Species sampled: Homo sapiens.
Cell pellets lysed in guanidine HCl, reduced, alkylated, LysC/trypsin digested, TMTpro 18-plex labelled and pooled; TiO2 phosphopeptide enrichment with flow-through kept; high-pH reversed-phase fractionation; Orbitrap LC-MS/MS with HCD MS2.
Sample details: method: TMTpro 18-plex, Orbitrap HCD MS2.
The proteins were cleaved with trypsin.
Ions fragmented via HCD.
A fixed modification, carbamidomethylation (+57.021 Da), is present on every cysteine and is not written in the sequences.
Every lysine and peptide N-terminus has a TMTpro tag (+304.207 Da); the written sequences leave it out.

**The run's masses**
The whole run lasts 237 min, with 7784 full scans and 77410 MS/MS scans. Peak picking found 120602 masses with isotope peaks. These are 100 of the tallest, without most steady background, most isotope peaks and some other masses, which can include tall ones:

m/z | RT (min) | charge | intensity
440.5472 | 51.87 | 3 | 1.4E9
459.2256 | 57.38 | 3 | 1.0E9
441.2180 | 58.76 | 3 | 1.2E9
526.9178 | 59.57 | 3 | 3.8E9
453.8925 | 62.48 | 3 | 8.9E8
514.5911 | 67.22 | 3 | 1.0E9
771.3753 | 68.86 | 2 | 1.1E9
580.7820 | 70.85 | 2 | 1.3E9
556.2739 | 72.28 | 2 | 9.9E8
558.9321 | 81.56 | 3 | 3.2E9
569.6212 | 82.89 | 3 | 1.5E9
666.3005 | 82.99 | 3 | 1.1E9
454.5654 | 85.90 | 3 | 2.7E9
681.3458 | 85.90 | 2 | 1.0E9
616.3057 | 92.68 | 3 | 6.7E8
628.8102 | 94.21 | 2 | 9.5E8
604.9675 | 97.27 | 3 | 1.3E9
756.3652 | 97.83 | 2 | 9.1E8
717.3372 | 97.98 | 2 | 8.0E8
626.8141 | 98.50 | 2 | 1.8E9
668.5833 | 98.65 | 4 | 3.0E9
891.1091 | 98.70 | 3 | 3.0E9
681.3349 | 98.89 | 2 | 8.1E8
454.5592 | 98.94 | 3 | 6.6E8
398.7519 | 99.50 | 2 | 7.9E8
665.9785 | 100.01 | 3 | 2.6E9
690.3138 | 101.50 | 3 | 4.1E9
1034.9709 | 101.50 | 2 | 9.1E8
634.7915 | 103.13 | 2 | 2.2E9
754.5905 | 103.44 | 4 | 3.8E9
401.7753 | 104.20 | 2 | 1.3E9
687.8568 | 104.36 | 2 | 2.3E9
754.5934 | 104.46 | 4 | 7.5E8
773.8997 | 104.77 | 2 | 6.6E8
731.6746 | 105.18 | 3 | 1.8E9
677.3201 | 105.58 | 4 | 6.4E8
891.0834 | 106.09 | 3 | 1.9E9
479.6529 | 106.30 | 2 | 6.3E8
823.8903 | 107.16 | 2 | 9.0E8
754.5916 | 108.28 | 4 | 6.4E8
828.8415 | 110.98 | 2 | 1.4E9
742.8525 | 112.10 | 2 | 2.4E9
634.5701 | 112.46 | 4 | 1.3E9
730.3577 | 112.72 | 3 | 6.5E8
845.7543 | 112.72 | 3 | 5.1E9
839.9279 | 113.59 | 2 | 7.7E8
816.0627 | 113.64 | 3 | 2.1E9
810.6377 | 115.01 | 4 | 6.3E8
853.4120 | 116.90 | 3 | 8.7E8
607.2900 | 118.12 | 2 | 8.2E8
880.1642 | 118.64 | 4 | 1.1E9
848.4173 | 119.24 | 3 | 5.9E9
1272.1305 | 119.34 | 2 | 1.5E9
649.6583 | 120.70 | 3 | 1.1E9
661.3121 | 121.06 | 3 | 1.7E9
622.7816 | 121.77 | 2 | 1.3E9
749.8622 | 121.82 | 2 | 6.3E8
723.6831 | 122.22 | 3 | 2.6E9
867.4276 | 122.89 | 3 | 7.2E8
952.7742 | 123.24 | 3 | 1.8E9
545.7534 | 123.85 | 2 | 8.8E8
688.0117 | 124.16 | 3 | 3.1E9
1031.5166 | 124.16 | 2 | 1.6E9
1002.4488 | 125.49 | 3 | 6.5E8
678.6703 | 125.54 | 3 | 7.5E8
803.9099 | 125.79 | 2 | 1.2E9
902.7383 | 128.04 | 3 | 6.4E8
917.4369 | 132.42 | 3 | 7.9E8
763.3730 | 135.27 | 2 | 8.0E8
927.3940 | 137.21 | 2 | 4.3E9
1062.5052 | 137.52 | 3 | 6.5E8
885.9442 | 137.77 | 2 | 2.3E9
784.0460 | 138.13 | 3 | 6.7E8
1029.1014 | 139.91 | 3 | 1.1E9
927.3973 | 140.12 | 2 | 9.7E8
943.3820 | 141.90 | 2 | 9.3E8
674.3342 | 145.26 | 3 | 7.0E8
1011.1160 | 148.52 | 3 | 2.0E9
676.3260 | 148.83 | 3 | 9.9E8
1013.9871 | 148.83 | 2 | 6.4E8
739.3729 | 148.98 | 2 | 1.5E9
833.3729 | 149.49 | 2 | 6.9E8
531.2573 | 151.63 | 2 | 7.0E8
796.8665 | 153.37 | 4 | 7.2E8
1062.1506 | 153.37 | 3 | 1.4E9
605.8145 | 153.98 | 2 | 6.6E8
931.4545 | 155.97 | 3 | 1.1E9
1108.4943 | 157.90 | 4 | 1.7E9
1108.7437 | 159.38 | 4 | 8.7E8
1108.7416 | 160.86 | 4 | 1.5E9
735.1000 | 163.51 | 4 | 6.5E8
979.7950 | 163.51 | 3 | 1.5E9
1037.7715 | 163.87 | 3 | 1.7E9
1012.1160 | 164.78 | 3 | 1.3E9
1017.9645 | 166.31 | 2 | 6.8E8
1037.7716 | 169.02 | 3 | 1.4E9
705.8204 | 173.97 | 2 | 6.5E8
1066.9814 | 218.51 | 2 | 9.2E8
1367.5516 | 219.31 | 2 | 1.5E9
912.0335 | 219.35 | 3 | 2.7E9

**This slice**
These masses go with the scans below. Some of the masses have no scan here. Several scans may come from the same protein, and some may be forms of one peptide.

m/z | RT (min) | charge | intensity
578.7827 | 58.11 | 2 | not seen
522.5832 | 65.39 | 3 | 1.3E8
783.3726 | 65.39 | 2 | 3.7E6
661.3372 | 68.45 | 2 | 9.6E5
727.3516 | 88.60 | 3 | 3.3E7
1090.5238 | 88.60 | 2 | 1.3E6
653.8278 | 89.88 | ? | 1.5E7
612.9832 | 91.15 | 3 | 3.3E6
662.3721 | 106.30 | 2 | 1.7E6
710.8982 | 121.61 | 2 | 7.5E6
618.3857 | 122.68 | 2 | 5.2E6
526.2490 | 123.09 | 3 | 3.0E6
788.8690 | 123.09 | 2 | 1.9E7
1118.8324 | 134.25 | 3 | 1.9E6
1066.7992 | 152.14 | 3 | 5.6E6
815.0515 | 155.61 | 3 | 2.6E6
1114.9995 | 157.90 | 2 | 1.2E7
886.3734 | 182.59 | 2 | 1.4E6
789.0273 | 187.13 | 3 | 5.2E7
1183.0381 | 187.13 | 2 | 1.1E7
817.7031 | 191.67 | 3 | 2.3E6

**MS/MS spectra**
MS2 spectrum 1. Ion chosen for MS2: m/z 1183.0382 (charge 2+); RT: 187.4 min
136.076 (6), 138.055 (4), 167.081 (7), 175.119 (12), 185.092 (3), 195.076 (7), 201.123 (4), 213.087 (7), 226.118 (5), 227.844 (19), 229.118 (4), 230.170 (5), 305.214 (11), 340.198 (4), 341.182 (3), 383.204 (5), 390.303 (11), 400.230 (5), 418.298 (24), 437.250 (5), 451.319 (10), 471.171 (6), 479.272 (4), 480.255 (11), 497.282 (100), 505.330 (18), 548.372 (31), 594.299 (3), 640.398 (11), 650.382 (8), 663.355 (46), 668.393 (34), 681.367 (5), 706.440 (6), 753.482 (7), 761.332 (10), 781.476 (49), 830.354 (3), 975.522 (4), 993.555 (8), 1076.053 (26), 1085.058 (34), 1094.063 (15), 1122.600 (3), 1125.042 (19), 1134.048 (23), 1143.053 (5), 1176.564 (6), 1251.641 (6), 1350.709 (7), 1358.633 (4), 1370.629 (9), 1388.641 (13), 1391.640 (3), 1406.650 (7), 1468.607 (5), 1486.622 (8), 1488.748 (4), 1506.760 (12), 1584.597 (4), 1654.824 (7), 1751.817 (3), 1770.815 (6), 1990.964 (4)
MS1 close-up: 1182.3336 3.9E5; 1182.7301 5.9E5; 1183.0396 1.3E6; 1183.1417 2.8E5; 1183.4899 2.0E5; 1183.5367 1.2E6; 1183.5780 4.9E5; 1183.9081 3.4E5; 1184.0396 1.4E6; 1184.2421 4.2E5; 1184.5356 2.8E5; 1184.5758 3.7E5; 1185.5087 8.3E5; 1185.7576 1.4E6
Assignments:
* 175.119 = y1
* 400.230 = y3
* 497.282 = y4
* 761.332 = y6
* 1584.597 = y13
* 418.298 = b1
* 505.330 = b2
* 668.393 = b3
* 781.476 = b4
* 993.555 = b6
* 1122.600 = b7
* 1251.641 = b8
* 1350.709 = b9
* 383.204 = y3-NH3
* 479.272 = y4-H2O
* 480.255 = y4-NH3
* 663.355 = y6-H3PO4
* 830.354 = y7-H3PO4
* 1486.622 = y13-H3PO4
* 650.382 = b3-H2O
* 1506.760 = b11-H3PO4
* 1770.815 = b13-H3PO4
* 390.303 = a1
* 640.398 = a3
* 753.482 = a4
* 1134.048 = prec-H3PO4^2+
* 185.092 = int. PD-CO
* 201.123 = int. EV-CO
* 213.087 = int. PD
* 226.118 = int. PQ
* 229.118 = int. EV
* 471.171 = int. PDEE
* 136.076 = imm(Y)
* 305.214 = tag ion
Ranking:
1. ISYIPDEEVSS[+79.9663]PS[+79.9663]PPQR 98%

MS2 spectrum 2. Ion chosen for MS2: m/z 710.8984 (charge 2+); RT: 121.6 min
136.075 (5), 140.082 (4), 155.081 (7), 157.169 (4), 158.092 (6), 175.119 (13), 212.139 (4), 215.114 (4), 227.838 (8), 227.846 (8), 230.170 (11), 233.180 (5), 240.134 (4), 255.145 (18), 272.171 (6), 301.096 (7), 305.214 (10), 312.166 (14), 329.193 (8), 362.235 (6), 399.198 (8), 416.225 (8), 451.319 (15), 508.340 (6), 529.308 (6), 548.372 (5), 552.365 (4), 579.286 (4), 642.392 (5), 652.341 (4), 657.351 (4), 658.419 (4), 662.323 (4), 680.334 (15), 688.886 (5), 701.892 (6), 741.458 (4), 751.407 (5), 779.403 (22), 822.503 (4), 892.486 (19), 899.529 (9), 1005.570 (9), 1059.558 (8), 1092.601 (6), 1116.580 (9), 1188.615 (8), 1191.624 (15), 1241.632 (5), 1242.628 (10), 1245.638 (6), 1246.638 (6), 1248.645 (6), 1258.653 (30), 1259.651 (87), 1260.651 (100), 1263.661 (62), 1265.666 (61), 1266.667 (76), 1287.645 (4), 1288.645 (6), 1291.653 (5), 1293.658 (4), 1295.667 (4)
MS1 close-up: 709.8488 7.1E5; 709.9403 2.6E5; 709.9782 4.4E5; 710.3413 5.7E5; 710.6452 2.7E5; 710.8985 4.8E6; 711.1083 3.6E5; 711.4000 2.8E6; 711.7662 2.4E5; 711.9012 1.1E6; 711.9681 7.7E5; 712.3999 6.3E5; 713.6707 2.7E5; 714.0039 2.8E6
Assignments:
* 175.119 = y1
* 272.171 = y2
* 329.193 = y3
* 416.225 = y4
* 529.308 = y5
* 642.392 = y6
* 741.458 = y7
* 899.529 = y9
* 1059.558 = y10
* 362.235 = b1
* 579.286 = b3
* 680.334 = b4
* 779.403 = b5
* 892.486 = b6
* 1005.570 = b7
* 1092.601 = b8
* 158.092 = y1-NH3
* 255.145 = y2-NH3
* 312.166 = y3-NH3
* 399.198 = y4-NH3
* 662.323 = b4-H2O
* 652.341 = a4
* 751.407 = a5
* 701.892 = prec-H2O^2+
* 305.214 = tag ion
Ranking:
1. GCGTVLLSGPR 99%

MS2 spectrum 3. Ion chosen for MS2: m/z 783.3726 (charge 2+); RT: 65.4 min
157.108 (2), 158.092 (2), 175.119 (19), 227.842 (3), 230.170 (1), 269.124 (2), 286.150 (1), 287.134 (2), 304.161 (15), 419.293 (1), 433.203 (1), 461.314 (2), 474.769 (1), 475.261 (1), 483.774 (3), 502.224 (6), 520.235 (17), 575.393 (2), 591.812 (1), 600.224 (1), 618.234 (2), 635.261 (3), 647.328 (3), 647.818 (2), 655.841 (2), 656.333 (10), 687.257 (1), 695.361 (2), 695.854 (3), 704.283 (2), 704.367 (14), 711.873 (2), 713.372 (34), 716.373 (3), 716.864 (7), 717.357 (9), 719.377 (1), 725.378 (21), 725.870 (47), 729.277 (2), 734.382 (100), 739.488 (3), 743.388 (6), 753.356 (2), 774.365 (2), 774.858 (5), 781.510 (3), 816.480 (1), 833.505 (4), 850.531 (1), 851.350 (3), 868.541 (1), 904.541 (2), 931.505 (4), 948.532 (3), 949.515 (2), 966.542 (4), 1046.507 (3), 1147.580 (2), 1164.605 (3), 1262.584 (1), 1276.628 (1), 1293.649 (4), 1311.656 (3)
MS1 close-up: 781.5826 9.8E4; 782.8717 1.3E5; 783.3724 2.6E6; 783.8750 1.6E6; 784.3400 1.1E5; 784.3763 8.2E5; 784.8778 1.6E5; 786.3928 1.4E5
Assignments:
* 175.119 = y1
* 304.161 = y2
* 433.203 = y3
* 520.235 = y4
* 635.261 = y5
* 461.314 = b1
* 1046.507 = b5
* 1262.584 = b7
* 157.108 = y1-H2O
* 158.092 = y1-NH3
* 286.150 = y2-H2O
* 287.134 = y2-NH3
* 502.224 = y4-H2O
* 618.234 = y5-NH3
* 704.283 = y6-H3PO4
* 851.350 = y7-H3PO4
* 833.505 = b4-H3PO4
* 948.532 = b5-H3PO4
* 474.769 = b5-H3PO4^2+
* 1164.605 = b7-H3PO4
* 1293.649 = b8-H3PO4
* 647.328 = b8-H3PO4^2+
* 734.382 = prec-H3PO4^2+
* 774.365 = prec-H2O^2+
* 774.858 = prec-NH3^2+
Ranking:
1. RRFS[+79.9663]DSEER 98%

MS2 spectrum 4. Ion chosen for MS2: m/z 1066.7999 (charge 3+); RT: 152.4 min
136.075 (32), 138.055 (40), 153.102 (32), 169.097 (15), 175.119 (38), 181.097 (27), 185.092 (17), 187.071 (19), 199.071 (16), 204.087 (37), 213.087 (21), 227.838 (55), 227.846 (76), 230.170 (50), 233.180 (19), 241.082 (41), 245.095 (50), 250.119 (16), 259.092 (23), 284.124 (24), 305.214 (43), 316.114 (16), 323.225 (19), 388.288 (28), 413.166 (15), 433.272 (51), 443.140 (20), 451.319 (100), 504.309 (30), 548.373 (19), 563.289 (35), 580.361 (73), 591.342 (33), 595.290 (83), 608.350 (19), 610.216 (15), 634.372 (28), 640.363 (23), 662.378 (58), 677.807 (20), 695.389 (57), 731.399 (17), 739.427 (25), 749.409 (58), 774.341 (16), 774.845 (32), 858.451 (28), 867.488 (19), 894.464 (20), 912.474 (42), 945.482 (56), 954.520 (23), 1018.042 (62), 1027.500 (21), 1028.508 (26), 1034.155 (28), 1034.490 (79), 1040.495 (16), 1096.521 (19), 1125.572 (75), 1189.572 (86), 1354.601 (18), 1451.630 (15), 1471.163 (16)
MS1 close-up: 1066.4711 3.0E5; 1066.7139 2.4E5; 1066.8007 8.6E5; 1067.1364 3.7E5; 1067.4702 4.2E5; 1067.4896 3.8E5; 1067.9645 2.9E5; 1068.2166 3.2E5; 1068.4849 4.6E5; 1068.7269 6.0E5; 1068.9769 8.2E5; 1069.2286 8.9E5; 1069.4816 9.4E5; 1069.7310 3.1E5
Assignments:
* 451.319 = y1
* 580.361 = y2
* 695.389 = y3
* 858.451 = y4
* 945.482 = y5
* 1189.572 = y7
* 595.290 = y7^2+
* 433.272 = b1
* 504.309 = b2
* 591.342 = b3
* 662.378 = b4
* 749.409 = b5
* 912.474 = b6
* 1027.500 = b7
* 1125.572 = y7-CH4SO
* 563.289 = y7-CH4SO^2+
* 731.399 = b5-H2O
* 894.464 = b6-H2O
* 1096.521 = b8-H3PO4
* 1354.601 = b10-H3PO4
* 187.071 = int. EG
* 241.082 = int. EE-H2O
* 245.095 = int. PM[+15.9949]
* 259.092 = int. EE
* 316.114 = int. EEG
* 610.216 = int. PM[+15.9949]SYD
* 136.075 = imm(Y)
* 305.214 = tag ion
* 1028.508 = b7 13C
Ranking:
1. QASASYDS[+79.9663]EEEEEGLPM[+15.9949]SYDEK 99%

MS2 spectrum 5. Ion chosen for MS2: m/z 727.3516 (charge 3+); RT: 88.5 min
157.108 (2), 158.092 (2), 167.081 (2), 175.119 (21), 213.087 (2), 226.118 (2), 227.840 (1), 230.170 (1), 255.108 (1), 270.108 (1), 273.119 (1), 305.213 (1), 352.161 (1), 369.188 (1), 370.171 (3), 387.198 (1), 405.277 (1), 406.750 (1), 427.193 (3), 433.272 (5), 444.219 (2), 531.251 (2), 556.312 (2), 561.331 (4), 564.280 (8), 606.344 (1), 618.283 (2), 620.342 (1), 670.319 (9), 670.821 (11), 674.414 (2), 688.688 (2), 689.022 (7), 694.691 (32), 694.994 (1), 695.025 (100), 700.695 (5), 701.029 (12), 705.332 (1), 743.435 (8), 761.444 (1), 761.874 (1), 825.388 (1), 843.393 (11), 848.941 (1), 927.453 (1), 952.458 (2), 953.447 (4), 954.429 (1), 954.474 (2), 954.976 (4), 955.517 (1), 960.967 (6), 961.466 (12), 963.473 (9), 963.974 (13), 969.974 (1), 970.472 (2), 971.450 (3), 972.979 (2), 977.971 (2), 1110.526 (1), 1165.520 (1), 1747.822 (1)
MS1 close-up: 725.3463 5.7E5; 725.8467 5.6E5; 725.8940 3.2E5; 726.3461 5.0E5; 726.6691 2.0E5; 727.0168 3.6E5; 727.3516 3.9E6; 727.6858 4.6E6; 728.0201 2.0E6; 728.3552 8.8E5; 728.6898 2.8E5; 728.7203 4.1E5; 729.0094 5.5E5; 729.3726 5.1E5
Assignments:
* 175.119 = y1
* 387.198 = y3
* 444.219 = y4
* 531.251 = y5
* 618.283 = y6
* 843.393 = y8
* 971.450 = y9
* 564.280 = y10^2+
* 670.319 = y12^2+
* 433.272 = b1
* 561.331 = b2
* 674.414 = b3
* 157.108 = y1-H2O
* 158.092 = y1-NH3
* 273.119 = y2-NH3
* 369.188 = y3-H2O
* 370.171 = y3-NH3
* 427.193 = y4-NH3
* 953.447 = y9-H2O
* 954.429 = y9-NH3
* 1110.526 = y10-NH3
* 743.435 = b4-H3PO4
* 955.517 = b6-H3PO4
* 556.312 = b7-H3PO4^2+
* 620.342 = b8-H3PO4^2+
* 954.474 = b15-H3PO4^2+
* 405.277 = a1
* 694.691 = prec-H3PO4^3+
* 270.108 = int. GPD
* 305.213 = tag ion
* 670.821 = y12^2+ 13C
Ranking:
1. QQLS[+79.9663]PDRQPQSSGPDR 99%

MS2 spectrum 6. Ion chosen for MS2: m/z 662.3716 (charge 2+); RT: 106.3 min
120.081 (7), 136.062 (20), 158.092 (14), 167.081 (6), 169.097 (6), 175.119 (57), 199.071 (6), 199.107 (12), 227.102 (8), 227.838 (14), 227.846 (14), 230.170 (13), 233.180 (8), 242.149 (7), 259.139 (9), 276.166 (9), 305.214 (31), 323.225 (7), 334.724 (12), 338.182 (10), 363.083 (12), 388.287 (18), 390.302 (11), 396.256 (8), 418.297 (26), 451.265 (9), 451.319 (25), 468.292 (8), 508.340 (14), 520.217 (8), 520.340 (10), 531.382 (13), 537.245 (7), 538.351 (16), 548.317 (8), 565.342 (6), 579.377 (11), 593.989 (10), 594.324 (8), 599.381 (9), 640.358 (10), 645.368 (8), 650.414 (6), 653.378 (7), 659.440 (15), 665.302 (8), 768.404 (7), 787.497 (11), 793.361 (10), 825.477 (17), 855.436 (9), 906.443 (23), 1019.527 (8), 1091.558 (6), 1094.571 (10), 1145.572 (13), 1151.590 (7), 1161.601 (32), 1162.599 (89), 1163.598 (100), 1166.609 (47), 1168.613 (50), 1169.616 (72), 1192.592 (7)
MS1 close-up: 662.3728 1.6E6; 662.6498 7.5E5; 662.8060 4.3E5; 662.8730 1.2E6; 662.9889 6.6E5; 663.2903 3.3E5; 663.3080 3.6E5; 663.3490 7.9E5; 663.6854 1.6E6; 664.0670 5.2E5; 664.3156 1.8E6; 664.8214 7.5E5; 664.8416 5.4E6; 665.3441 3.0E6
Assignments:
* 175.119 = y1
* 276.166 = y2
* 537.245 = y4
* 665.302 = y5
* 793.361 = y6
* 906.443 = y7
* 418.297 = b1
* 531.382 = b2
* 659.440 = b3
* 787.497 = b4
* 158.092 = y1-NH3
* 259.139 = y2-NH3
* 520.217 = y4-NH3
* 390.302 = a1
* 305.214 = tag ion
Ranking:
1. LLQQCTTR 99%

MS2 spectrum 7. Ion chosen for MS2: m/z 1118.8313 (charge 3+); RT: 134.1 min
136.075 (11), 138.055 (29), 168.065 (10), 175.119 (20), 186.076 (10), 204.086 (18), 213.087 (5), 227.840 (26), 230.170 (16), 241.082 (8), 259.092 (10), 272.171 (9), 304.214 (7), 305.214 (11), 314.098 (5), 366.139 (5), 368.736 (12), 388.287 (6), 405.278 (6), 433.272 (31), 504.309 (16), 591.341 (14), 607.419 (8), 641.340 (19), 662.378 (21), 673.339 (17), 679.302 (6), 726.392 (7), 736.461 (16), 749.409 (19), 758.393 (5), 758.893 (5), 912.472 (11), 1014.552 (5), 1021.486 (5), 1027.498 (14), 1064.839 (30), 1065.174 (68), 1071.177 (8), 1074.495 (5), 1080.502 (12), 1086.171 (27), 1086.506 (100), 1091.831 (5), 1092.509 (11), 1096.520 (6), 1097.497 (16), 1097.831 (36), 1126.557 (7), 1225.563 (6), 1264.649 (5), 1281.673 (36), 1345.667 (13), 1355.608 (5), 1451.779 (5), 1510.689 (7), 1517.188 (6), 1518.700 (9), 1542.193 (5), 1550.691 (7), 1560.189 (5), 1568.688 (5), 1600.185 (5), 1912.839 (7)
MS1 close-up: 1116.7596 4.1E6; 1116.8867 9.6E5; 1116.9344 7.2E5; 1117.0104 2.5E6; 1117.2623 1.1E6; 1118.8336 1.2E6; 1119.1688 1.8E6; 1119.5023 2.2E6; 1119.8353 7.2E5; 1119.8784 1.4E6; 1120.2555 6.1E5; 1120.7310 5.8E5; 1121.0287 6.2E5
Relative to scan 4, this peptide measures about 156.09 Da heavier. Shared peaks include scan 4's b1, b2, b3, b4, b5, b6 and b7. Moved by the same mass, divided by the ion's charge: that scan's y1 to 607.419 (y2 here), y2 to 736.461 (y3 here), y4 to 1014.552 (y5 here), y7 to 1345.667 (y8 here), y7^2+ to 673.339 (y8^2+ here).
Assignments:
* 175.119 = y1
* 607.419 = y2
* 304.214 = y2^2+
* 736.461 = y3
* 368.736 = y3^2+
* 1014.552 = y5
* 1345.667 = y8
* 673.339 = y8^2+
* 758.393 = y10^2+
* 433.272 = b1
* 504.309 = b2
* 591.341 = b3
* 662.378 = b4
* 749.409 = b5
* 912.472 = b6
* 1027.498 = b7
* 1281.673 = y8-CH4SO
* 641.340 = y8-CH4SO^2+
* 1451.779 = y10-CH4SO
* 726.392 = y10-CH4SO^2+
* 1096.520 = b8-H3PO4
* 1225.563 = b9-H3PO4
* 405.278 = a1
* 1086.171 = prec-H3PO4^3+
* 1097.497 = prec-CH4SO^3+
* 136.075 = imm(Y)
* 305.214 = tag ion
* 758.893 = y10^2+ 13C
* 1086.506 = prec-H3PO4^3+ 13C
* 1097.831 = prec-CH4SO^3+ 13C
Ranking:
1. QASASYDS[+79.9663]EEEEEGLPM[+15.9949]SYDEKR 99%

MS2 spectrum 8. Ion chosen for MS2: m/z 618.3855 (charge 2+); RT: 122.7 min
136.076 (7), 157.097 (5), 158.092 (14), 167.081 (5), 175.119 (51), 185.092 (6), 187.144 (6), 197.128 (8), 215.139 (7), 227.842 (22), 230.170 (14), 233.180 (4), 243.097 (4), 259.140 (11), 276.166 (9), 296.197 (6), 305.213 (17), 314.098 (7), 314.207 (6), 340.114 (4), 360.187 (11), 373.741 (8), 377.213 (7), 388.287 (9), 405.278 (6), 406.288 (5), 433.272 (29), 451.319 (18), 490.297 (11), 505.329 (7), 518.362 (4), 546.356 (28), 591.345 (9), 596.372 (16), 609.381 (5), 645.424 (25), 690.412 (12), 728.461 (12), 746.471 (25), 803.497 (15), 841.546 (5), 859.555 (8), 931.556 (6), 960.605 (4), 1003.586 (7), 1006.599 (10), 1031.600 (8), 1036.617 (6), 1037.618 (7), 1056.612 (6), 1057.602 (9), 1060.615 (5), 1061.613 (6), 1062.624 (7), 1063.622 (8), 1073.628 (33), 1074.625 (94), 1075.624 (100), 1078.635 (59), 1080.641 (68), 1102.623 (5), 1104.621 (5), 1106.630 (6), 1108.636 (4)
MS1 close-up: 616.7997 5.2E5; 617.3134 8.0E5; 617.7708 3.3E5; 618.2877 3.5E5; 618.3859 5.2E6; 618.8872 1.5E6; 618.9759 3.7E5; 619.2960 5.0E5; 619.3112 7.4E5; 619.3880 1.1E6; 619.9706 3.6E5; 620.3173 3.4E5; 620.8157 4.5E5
Assignments:
* 175.119 = y1
* 276.166 = y2
* 377.213 = y3
* 490.297 = y4
* 591.345 = y5
* 690.412 = y6
* 803.497 = y7
* 433.272 = b1
* 546.356 = b2
* 645.424 = b3
* 746.471 = b4
* 859.555 = b5
* 960.605 = b6
* 158.092 = y1-NH3
* 259.140 = y2-NH3
* 360.187 = y3-NH3
* 728.461 = b4-H2O
* 841.546 = b5-H2O
* 405.278 = a1
* 518.362 = a2
* 609.381 = prec-H2O^2+
* 296.197 = int. LVT-H2O
* 314.207 = int. LVT
* 305.213 = tag ion
Ranking:
1. QLVTITTR 99%

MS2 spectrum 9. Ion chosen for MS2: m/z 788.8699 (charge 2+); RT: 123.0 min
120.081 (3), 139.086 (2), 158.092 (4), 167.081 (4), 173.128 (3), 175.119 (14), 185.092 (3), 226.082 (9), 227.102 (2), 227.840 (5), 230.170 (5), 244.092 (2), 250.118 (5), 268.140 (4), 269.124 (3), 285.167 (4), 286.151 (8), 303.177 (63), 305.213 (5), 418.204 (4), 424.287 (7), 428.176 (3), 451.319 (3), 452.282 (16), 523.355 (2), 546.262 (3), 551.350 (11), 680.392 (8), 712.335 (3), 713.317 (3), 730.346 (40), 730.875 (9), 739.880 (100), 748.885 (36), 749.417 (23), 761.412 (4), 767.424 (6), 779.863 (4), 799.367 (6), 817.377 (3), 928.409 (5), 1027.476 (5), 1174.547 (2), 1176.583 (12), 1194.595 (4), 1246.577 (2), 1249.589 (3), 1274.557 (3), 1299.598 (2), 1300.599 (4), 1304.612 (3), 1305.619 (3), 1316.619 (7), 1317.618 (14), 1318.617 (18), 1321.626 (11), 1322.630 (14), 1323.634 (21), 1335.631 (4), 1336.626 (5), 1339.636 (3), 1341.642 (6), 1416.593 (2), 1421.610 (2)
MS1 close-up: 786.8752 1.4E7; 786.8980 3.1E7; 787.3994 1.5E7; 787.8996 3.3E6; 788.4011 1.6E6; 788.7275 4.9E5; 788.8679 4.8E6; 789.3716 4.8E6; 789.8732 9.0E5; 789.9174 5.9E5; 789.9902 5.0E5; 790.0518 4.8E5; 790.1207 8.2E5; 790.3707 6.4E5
Assignments:
* 175.119 = y1
* 303.177 = y2
* 418.204 = y3
* 546.262 = y4
* 730.346 = y6
* 452.282 = b1
* 551.350 = b2
* 680.392 = b3
* 1274.557 = b8
* 158.092 = y1-NH3
* 285.167 = y2-H2O
* 286.151 = y2-NH3
* 712.335 = y6-H2O
* 713.317 = y6-NH3
* 799.367 = y7-H3PO4
* 928.409 = y8-H3PO4
* 1027.476 = y9-H3PO4
* 749.417 = b4-H3PO4
* 1176.583 = b8-H3PO4
* 424.287 = a1
* 523.355 = a2
* 739.880 = prec-H3PO4^2+
* 779.863 = prec-H2O^2+
* 167.081 = int. PS-H2O
* 185.092 = int. PS
* 244.092 = int. QD
* 428.176 = int. PSQD
* 120.081 = imm(F)
* 305.213 = tag ion
Ranking:
1. FVES[+79.9663]PSQDQR 99%

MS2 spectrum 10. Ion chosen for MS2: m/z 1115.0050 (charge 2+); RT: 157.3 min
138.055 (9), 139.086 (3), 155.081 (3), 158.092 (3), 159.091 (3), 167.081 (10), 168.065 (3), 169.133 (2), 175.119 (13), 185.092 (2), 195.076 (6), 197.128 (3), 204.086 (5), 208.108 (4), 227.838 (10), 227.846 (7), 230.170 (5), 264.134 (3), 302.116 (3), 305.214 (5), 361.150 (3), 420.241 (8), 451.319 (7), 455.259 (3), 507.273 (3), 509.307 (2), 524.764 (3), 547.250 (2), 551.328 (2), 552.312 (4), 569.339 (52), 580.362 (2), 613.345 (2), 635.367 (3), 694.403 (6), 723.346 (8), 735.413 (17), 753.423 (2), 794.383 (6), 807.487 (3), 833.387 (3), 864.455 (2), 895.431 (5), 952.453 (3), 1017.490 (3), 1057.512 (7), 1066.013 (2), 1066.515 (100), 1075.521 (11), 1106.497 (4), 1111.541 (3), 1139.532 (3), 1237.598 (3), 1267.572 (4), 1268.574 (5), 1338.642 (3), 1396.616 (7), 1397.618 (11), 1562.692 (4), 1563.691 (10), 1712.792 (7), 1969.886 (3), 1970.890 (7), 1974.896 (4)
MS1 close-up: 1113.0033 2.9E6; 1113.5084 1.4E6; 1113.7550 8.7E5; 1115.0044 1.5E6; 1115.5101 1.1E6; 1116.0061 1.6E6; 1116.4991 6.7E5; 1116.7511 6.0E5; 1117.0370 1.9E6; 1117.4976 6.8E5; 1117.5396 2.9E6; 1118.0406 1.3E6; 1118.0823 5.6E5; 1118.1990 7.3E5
Assignments:
* 175.119 = y1
* 569.339 = y5
* 833.387 = y7
* 420.241 = b1
* 507.273 = b2
* 723.346 = b4
* 794.383 = b5
* 895.431 = b6
* 952.453 = b7
* 1267.572 = b9
* 1396.616 = b10
* 158.092 = y1-NH3
* 455.259 = y4-NH3
* 551.328 = y5-H2O
* 552.312 = y5-NH3
* 735.413 = y7-H3PO4
* 864.455 = y8-H3PO4
* 1562.692 = b12-H3PO4
* 1066.013 = prec-H3PO4^2+
* 1106.497 = prec-NH3^2+
* 159.091 = imm(W)
* 305.214 = tag ion
* 1268.574 = b9 13C
* 1397.618 = b10 13C
Ranking:
1. DSSEATGWEEPS[+79.9663]PPSIR 99%

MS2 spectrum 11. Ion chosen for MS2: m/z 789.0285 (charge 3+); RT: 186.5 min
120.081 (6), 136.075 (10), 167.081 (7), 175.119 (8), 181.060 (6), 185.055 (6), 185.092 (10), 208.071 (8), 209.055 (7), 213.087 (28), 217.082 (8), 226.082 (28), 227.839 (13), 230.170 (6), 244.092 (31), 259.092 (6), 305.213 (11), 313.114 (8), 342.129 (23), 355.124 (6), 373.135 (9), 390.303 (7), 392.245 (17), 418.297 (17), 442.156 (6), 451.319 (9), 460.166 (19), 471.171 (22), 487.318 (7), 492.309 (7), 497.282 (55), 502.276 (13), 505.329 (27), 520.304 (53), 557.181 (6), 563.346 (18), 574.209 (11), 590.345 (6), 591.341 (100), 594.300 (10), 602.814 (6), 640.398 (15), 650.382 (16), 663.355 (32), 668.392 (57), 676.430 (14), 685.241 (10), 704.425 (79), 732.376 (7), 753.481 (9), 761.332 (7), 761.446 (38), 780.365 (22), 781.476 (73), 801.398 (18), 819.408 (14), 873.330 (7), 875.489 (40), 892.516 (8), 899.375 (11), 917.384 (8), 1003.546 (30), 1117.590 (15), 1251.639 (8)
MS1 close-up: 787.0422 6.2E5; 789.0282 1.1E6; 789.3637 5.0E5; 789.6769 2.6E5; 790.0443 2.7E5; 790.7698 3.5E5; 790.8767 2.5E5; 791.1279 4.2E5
The same neutral mass as scan 1, at another charge. Recurring here: scan 1's b1, b2, b3, b4, b8, y1, y4 and y6.
Assignments:
* 175.119 = y1
* 497.282 = y4
* 761.332 = y6
* 418.297 = b1
* 505.329 = b2
* 668.392 = b3
* 781.476 = b4
* 1251.639 = b8
* 663.355 = y6-H3PO4
* 917.384 = y8-H3PO4
* 487.318 = b2-H2O
* 650.382 = b3-H2O
* 390.303 = a1
* 640.398 = a3
* 753.481 = a4
* 342.129 = int. PDE
* 471.171 = int. PDEE
* 136.075 = imm(Y)
* 305.213 = tag ion
Ranking:
1. ISYIPDEEVSS[+79.9663]PS[+79.9663]PPQR 80%
2. ISYIPDEEVS[+79.9663]SPS[+79.9663]PPQR 20%
Too few site-determining ions to place the modification firmly.

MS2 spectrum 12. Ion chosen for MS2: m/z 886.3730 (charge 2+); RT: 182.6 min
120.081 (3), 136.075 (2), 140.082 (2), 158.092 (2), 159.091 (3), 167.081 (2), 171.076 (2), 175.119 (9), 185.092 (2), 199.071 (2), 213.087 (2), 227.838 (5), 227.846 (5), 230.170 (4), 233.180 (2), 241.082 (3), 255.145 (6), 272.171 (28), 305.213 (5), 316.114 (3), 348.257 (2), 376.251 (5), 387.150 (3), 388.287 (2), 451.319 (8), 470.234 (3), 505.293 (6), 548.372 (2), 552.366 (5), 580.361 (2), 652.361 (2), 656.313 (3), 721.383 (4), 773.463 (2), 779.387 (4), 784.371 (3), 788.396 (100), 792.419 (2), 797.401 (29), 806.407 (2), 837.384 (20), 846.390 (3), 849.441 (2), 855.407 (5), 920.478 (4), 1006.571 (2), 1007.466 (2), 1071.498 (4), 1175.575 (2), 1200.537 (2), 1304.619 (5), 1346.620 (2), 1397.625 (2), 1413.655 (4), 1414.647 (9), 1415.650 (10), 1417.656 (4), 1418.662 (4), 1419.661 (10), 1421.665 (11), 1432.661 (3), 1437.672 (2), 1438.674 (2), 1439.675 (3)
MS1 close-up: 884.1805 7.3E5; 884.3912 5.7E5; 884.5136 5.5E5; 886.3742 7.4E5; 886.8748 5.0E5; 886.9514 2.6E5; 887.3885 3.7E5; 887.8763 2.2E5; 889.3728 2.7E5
Assignments:
* 175.119 = y1
* 272.171 = y2
* 376.251 = b1
* 505.293 = b2
* 652.361 = b3
* 158.092 = y1-NH3
* 255.145 = y2-NH3
* 470.234 = y4-H3PO4
* 656.313 = y5-H3PO4
* 784.371 = y7-H3PO4
* 855.407 = y8-H3PO4
* 721.383 = b4-H3PO4
* 792.419 = b5-H3PO4
* 849.441 = b6-H3PO4
* 920.478 = b7-H3PO4
* 348.257 = a1
* 837.384 = prec-H3PO4^2+
* 120.081 = imm(F)
* 159.091 = imm(W)
* 305.213 = tag ion
Ranking:
1. AEFS[+79.9663]AGAWS[+79.9663]EPR 99%

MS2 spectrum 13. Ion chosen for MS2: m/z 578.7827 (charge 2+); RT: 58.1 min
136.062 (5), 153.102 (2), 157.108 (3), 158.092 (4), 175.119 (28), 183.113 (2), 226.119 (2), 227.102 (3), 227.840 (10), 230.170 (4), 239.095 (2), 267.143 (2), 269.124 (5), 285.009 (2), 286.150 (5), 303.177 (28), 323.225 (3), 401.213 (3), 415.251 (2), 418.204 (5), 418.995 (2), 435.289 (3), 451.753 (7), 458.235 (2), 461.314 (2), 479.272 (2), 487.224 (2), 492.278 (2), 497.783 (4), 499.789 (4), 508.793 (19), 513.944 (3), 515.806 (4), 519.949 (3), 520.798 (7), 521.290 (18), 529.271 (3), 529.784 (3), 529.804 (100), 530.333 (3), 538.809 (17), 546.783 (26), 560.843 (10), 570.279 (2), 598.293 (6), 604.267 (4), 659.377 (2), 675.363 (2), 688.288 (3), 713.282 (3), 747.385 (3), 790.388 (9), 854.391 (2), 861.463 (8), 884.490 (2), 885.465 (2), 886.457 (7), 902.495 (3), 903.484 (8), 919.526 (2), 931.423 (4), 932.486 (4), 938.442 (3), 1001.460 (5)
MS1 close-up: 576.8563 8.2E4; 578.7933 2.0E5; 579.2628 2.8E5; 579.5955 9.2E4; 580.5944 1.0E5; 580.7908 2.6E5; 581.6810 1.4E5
Assignments:
* 175.119 = y1
* 303.177 = y2
* 418.204 = y3
* 604.267 = y5
* 854.391 = b5
* 157.108 = y1-H2O
* 158.092 = y1-NH3
* 286.150 = y2-NH3
* 688.288 = y6-NH3
* 675.363 = b4-CH4SO
* 790.388 = b5-CH4SO
* 546.783 = prec-CH4SO^2+
Ranking:
1. M[+15.9949]TADDQR 70%

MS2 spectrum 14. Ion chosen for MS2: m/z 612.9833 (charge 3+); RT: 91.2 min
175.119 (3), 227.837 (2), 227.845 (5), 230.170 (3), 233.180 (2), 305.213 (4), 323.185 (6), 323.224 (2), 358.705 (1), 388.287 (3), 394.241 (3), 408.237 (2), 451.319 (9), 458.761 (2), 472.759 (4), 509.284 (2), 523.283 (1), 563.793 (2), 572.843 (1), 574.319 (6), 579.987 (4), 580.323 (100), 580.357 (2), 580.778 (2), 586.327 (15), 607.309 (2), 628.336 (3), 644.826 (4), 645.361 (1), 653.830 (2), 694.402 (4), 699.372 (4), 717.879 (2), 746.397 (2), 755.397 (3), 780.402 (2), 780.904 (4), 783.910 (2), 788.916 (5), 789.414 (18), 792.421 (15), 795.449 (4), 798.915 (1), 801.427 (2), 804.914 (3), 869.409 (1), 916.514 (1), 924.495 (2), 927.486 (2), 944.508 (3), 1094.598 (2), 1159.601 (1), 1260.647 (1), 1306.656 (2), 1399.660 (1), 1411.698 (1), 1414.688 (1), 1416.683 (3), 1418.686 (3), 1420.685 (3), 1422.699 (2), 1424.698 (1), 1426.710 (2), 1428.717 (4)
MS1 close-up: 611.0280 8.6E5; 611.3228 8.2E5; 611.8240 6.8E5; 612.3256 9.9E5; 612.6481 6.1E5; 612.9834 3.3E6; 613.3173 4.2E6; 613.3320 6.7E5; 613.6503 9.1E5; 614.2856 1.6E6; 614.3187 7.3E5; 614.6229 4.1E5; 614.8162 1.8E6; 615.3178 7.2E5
Assignments:
* 451.319 = y1
* 580.357 = y2
* 694.402 = y3
* 795.449 = y4
* 924.495 = y5
* 1094.598 = y7
* 645.361 = b3-H3PO4
* 323.185 = b3-H3PO4^2+
* 358.705 = b4-H3PO4^2+
* 408.237 = b5-H3PO4^2+
* 944.508 = b6-H3PO4
* 472.759 = b6-H3PO4^2+
* 523.283 = b7-H3PO4^2+
* 1159.601 = b8-H3PO4
* 644.826 = b9-H3PO4^2+
* 580.323 = prec-H3PO4^3+
* 607.309 = prec-NH3^3+
* 305.213 = tag ion
Ranking:
1. S[+79.9663]RDAVETNEK 99%

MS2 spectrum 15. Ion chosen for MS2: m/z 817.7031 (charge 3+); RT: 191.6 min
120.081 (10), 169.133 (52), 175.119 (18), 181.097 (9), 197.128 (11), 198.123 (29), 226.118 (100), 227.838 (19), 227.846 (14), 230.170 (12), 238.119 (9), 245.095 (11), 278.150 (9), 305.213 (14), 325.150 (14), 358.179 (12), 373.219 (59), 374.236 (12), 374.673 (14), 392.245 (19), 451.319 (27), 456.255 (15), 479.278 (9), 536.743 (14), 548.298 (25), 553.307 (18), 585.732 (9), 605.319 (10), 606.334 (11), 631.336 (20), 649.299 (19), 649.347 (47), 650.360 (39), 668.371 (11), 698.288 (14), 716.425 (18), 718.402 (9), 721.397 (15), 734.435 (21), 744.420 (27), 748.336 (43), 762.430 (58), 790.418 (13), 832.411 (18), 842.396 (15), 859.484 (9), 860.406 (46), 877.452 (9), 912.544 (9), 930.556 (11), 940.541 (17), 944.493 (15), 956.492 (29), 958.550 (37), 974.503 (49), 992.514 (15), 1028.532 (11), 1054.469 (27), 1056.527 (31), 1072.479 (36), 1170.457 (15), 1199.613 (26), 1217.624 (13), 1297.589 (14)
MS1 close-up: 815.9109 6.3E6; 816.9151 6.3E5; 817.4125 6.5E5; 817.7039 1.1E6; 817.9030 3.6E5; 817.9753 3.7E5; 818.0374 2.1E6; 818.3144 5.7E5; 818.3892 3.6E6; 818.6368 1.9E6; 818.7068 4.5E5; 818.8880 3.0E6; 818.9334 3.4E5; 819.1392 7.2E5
Assignments:
* 175.119 = y1
* 373.219 = y3
* 748.336 = y6
* 374.673 = y6^2+
* 1170.457 = y10
* 585.732 = y10^2+
* 698.288 = y12^2+
* 392.245 = b1
* 479.278 = b2
* 860.406 = b5
* 1056.527 = b7
* 456.255 = y4-H3PO4
* 553.307 = y5-H3PO4
* 650.360 = y6-H3PO4
* 721.397 = y7-H3PO4
* 1072.479 = y10-H3PO4
* 536.743 = y10-H3PO4^2+
* 1297.589 = y12-H3PO4
* 649.299 = y12-H3PO4^2+
* 548.298 = b3-H3PO4
* 649.347 = b4-H3PO4
* 762.430 = b5-H3PO4
* 842.396 = b5-H2O
* 859.484 = b6-H3PO4
* 958.550 = b7-H3PO4
* 832.411 = a5
* 1028.532 = a7
* 169.133 = int. PV-CO
* 197.128 = int. PV
* 198.123 = int. PQ-CO
* 226.118 = int. PQ
* 305.213 = tag ion
Ranking:
1. SSS[+79.9663]TLPVPQPSS[+79.9663]APPT[+79.9663]PTR 65%
2. SSS[+79.9663]TLPVPQPS[+79.9663]SAPPT[+79.9663]PTR 30%
Too few site-determining ions to place the modification firmly.

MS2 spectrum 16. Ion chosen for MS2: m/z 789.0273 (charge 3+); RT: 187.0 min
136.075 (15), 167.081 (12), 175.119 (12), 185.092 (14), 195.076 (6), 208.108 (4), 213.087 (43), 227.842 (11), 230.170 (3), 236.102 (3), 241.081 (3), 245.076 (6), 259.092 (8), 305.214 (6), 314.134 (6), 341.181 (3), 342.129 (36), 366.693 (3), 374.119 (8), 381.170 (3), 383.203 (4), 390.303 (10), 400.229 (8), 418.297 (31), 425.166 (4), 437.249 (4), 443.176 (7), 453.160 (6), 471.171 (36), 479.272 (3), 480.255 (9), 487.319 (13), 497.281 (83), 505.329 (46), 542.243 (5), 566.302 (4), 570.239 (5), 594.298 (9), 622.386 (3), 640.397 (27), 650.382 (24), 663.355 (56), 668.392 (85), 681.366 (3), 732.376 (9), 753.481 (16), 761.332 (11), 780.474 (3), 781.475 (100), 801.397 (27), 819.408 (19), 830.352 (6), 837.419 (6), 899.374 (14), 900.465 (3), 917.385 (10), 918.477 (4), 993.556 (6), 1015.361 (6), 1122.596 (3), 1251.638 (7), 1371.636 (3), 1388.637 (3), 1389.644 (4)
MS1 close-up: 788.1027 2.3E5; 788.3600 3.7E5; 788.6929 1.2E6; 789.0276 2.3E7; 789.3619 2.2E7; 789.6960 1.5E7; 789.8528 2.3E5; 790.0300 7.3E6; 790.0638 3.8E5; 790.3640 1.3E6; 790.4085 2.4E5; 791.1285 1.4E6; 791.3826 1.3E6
Same neutral mass as scan 1, at another charge and at about the same time. The peaks in common include that scan's b4, b6, b7, b8, y1, y3, y4 and y6.
Assignments:
* 175.119 = y1
* 400.229 = y3
* 497.281 = y4
* 761.332 = y6
* 381.170 = y6^2+
* 1015.361 = y8
* 418.297 = b1
* 505.329 = b2
* 668.392 = b3
* 781.475 = b4
* 993.556 = b6
* 1122.596 = b7
* 1251.638 = b8
* 383.203 = y3-NH3
* 479.272 = y4-H2O
* 480.255 = y4-NH3
* 566.302 = y5-H3PO4
* 663.355 = y6-H3PO4
* 830.352 = y7-H3PO4
* 917.385 = y8-H3PO4
* 487.319 = b2-H2O
* 650.382 = b3-H2O
* 390.303 = a1
* 640.397 = a3
* 753.481 = a4
* 185.092 = int. PD-CO
* 213.087 = int. PD
* 241.081 = int. EE-H2O
* 245.076 = int. DE
* 259.092 = int. EE
* 342.129 = int. PDE
* 374.119 = int. DEE
* 471.171 = int. PDEE
* 570.239 = int. PDEEV
* 136.075 = imm(Y)
* 305.214 = tag ion
Ranking:
1. ISYIPDEEVSS[+79.9663]PS[+79.9663]PPQR 95%

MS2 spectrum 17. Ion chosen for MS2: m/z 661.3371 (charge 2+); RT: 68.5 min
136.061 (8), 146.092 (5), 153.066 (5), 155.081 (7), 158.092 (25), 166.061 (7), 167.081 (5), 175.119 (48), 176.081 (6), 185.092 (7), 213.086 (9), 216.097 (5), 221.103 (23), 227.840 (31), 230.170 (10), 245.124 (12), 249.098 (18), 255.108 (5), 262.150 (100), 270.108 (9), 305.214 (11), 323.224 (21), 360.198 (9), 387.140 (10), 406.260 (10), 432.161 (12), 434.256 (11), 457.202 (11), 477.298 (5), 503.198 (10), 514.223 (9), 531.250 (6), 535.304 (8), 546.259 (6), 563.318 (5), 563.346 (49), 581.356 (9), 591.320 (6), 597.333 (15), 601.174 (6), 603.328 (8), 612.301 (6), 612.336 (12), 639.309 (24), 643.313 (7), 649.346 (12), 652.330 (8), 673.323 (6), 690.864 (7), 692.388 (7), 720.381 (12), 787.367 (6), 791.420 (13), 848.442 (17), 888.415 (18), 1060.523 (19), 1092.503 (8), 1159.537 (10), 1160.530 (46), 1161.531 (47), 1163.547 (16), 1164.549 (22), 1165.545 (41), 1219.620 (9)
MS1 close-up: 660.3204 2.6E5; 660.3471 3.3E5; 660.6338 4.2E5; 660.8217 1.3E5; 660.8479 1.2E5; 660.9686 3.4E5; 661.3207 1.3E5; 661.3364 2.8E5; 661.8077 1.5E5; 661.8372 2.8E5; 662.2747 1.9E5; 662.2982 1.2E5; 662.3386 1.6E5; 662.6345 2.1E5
Assignments:
* 175.119 = y1
* 262.150 = y2
* 531.250 = y5
* 673.323 = y7
* 787.367 = y8
* 888.415 = y9
* 434.256 = b1
* 535.304 = b2
* 649.346 = b3
* 720.381 = b4
* 791.420 = b5
* 848.442 = b6
* 1060.523 = b8
* 158.092 = y1-NH3
* 245.124 = y2-NH3
* 457.202 = y4-NH3
* 514.223 = y5-NH3
* 406.260 = a1
* 692.388 = a4
* 652.330 = prec-H2O^2+
* 270.108 = int. GPD
* 305.214 = tag ion
Ranking:
1. ETNAAGPDSR 99%

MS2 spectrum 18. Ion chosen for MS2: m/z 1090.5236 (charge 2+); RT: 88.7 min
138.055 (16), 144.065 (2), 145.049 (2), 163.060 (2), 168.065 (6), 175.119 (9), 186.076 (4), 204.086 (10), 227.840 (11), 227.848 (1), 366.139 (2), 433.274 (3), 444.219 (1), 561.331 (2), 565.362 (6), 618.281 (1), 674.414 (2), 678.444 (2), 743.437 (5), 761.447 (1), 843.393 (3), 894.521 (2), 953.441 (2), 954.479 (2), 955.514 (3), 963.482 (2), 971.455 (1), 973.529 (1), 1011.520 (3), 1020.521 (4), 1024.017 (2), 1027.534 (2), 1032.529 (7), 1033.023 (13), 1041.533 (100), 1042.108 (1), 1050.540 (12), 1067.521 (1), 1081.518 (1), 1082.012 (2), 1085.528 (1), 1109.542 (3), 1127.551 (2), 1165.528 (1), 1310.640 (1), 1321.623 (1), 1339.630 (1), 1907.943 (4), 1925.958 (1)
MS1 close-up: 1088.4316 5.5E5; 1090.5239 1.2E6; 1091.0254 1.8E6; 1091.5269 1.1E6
The same neutral mass as scan 5, at another charge and at about the same time. The peaks in common include scan 5's b1, b2, b3, y1, y4, y6, y8 and y9.
Assignments:
* 175.119 = y1
* 444.219 = y4
* 618.281 = y6
* 843.393 = y8
* 971.455 = y9
* 1127.551 = y10
* 1339.630 = y12
* 433.274 = b1
* 561.331 = b2
* 674.414 = b3
* 953.441 = y9-H2O
* 1109.542 = y10-H2O
* 1321.623 = y12-H2O
* 743.437 = b4-H3PO4
* 955.514 = b6-H3PO4
* 1907.943 = b15-H3PO4
* 954.479 = b15-H3PO4^2+
* 1041.533 = prec-H3PO4^2+
* 1081.518 = prec-H2O^2+
* 1082.012 = prec-NH3^2+
Ranking:
1. QQLS[+79.9663]PDRQPQSSGPDR 99%

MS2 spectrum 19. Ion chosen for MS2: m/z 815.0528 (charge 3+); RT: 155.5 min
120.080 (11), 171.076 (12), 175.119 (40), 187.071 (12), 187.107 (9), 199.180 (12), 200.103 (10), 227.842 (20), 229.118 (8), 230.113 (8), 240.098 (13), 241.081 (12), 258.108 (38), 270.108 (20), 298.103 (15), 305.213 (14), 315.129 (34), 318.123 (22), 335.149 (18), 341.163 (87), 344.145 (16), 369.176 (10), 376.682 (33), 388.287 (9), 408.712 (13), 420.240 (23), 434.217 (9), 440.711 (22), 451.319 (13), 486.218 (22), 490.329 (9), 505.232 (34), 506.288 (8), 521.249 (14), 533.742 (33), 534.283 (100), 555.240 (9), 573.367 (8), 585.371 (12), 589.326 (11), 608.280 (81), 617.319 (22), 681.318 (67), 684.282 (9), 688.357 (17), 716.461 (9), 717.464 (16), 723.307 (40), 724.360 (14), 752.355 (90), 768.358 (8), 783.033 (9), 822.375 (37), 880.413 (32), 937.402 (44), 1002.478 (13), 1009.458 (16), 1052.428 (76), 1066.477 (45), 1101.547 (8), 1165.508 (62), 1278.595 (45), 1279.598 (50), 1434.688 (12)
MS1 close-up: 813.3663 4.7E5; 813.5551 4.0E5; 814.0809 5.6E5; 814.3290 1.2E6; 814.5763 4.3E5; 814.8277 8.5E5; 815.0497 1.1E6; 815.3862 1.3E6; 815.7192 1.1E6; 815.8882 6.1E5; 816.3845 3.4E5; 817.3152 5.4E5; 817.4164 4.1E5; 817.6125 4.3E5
Assignments:
* 175.119 = y1
* 335.149 = y2
* 434.217 = y3
* 521.249 = y4
* 608.280 = y5
* 723.307 = y6
* 822.375 = y7
* 937.402 = y8
* 1052.428 = y9
* 1165.508 = y10
* 1278.595 = y11
* 1434.688 = y13
* 420.240 = b1
* 534.283 = b2
* 681.318 = b3
* 752.355 = b4
* 880.413 = b5
* 1009.458 = b6
* 1066.477 = b7
* 318.123 = y2-NH3
* 617.319 = b3-CH4SO
* 688.357 = b4-CH4SO
* 1002.478 = b7-CH4SO
* 1101.547 = b8-CH4SO
* 506.288 = a2
* 724.360 = a4
* 187.071 = int. EG
* 187.107 = int. SV
* 200.103 = int. AQ
* 229.118 = int. LD
* 230.113 = int. QE-CO
* 240.098 = int. QE-H2O
* 258.108 = int. QE
* 315.129 = int. QEG
* 344.145 = int. LDD
* 305.213 = tag ion
* 1279.598 = y11 13C
Ranking:
1. DNM[+15.9949]AQEGVILDDVDSSVCR 99%

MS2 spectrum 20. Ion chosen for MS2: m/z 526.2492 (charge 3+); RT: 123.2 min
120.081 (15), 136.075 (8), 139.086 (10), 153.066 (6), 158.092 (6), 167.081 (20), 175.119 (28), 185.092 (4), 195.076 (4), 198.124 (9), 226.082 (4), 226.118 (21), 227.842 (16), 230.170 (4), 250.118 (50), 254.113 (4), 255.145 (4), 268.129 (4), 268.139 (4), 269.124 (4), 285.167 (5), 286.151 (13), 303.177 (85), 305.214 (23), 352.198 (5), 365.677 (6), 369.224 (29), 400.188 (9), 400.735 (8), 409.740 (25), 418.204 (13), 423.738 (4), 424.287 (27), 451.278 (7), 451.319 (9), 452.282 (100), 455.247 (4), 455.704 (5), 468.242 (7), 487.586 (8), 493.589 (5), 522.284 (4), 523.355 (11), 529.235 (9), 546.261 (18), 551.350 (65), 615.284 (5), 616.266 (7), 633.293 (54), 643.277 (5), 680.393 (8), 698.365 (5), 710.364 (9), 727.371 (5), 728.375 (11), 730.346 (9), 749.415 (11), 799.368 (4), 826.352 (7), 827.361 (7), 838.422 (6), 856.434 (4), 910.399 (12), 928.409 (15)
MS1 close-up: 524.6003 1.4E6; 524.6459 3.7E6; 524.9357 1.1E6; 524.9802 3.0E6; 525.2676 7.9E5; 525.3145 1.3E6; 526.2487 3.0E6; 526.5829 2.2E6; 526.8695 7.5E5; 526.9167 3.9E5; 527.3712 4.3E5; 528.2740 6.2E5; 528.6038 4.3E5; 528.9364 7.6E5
The same neutral mass as scan 9, at another charge and at about the same time. Recurring here: scan 9's b1, b2, b3, y1, y2, y3, y4 and y6.
Assignments:
* 175.119 = y1
* 303.177 = y2
* 418.204 = y3
* 546.261 = y4
* 633.293 = y5
* 730.346 = y6
* 365.677 = y6^2+
* 452.282 = b1
* 551.350 = b2
* 680.393 = b3
* 158.092 = y1-NH3
* 285.167 = y2-H2O
* 286.151 = y2-NH3
* 529.235 = y4-NH3
* 615.284 = y5-H2O
* 616.266 = y5-NH3
* 799.368 = y7-H3PO4
* 928.409 = y8-H3PO4
* 749.415 = b4-H3PO4
* 424.287 = a1
* 523.355 = a2
* 493.589 = prec-H3PO4^3+
* 167.081 = int. PS-H2O
* 185.092 = int. PS
* 120.081 = imm(F)
* 305.214 = tag ion
Ranking:
1. FVES[+79.9663]PSQDQR 99%

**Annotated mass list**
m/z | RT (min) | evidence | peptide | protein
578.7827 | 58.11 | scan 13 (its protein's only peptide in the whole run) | M[+15.9949]TADDQR (uncertain) | PMS1, if the peptide is right (rests on one peptide)
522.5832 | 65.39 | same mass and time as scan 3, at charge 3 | RRFS[+79.9663]DSEER | N4BP1
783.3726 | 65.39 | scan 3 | RRFS[+79.9663]DSEER | N4BP1
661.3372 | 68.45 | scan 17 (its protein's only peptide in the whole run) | ETNAAGPDSR | SECISBP2L (rests on one peptide)
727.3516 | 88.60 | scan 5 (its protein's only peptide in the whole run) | QQLS[+79.9663]PDRQPQSSGPDR | KIF13A (rests on one peptide)
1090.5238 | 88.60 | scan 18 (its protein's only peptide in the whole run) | QQLS[+79.9663]PDRQPQSSGPDR | KIF13A (rests on one peptide)
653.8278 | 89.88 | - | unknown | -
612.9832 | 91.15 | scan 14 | S[+79.9663]RDAVETNEK | BTAF1
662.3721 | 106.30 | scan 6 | LLQQCTTR | BTAF1
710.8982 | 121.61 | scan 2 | GCGTVLLSGPR | RPL18
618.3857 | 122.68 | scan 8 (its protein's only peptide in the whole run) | QLVTITTR | GIT1 (rests on one peptide)
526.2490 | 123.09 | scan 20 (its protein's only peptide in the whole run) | FVES[+79.9663]PSQDQR | SMURF1 (rests on one peptide)
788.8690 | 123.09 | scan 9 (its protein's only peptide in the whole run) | FVES[+79.9663]PSQDQR | SMURF1 (rests on one peptide)
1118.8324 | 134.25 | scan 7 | QASASYDS[+79.9663]EEEEEGLPM[+15.9949]SYDEKR | BRD3
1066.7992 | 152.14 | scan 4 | QASASYDS[+79.9663]EEEEEGLPM[+15.9949]SYDEK | BRD3
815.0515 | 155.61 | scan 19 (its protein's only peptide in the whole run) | DNM[+15.9949]AQEGVILDDVDSSVCR | NTMT1 (rests on one peptide)
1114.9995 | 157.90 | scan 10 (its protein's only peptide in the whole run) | DSSEATGWEEPS[+79.9663]PPSIR | TNRC6C (rests on one peptide)
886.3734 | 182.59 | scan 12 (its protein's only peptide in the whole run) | AEFS[+79.9663]AGAWS[+79.9663]EPR | ARL6IP6 (rests on one peptide)
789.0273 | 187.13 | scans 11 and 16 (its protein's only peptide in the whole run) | ISYIPDEEVSS[+79.9663]PS[+79.9663]PPQR | IGF2BP2 (rests on one peptide)
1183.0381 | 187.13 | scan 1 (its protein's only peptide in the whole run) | ISYIPDEEVSS[+79.9663]PS[+79.9663]PPQR | IGF2BP2 (rests on one peptide)
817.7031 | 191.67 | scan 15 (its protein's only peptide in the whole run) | SSS[+79.9663]TLPVPQPSS[+79.9663]APPT[+79.9663]PTR (site uncertain) | RBL2 (rests on one peptide)

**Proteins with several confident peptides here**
- Scans 4 and 7: 2 peptides of Bromodomain-containing protein 3 (BRD3, Q15059). These scans cover residues 556-578 of its 726 residues.
- Scans 6 and 14: 2 peptides of TATA-binding protein-associated factor 172 (BTAF1, O14981). These scans cover residues 224-233 and 904-911 of its 1849 residues.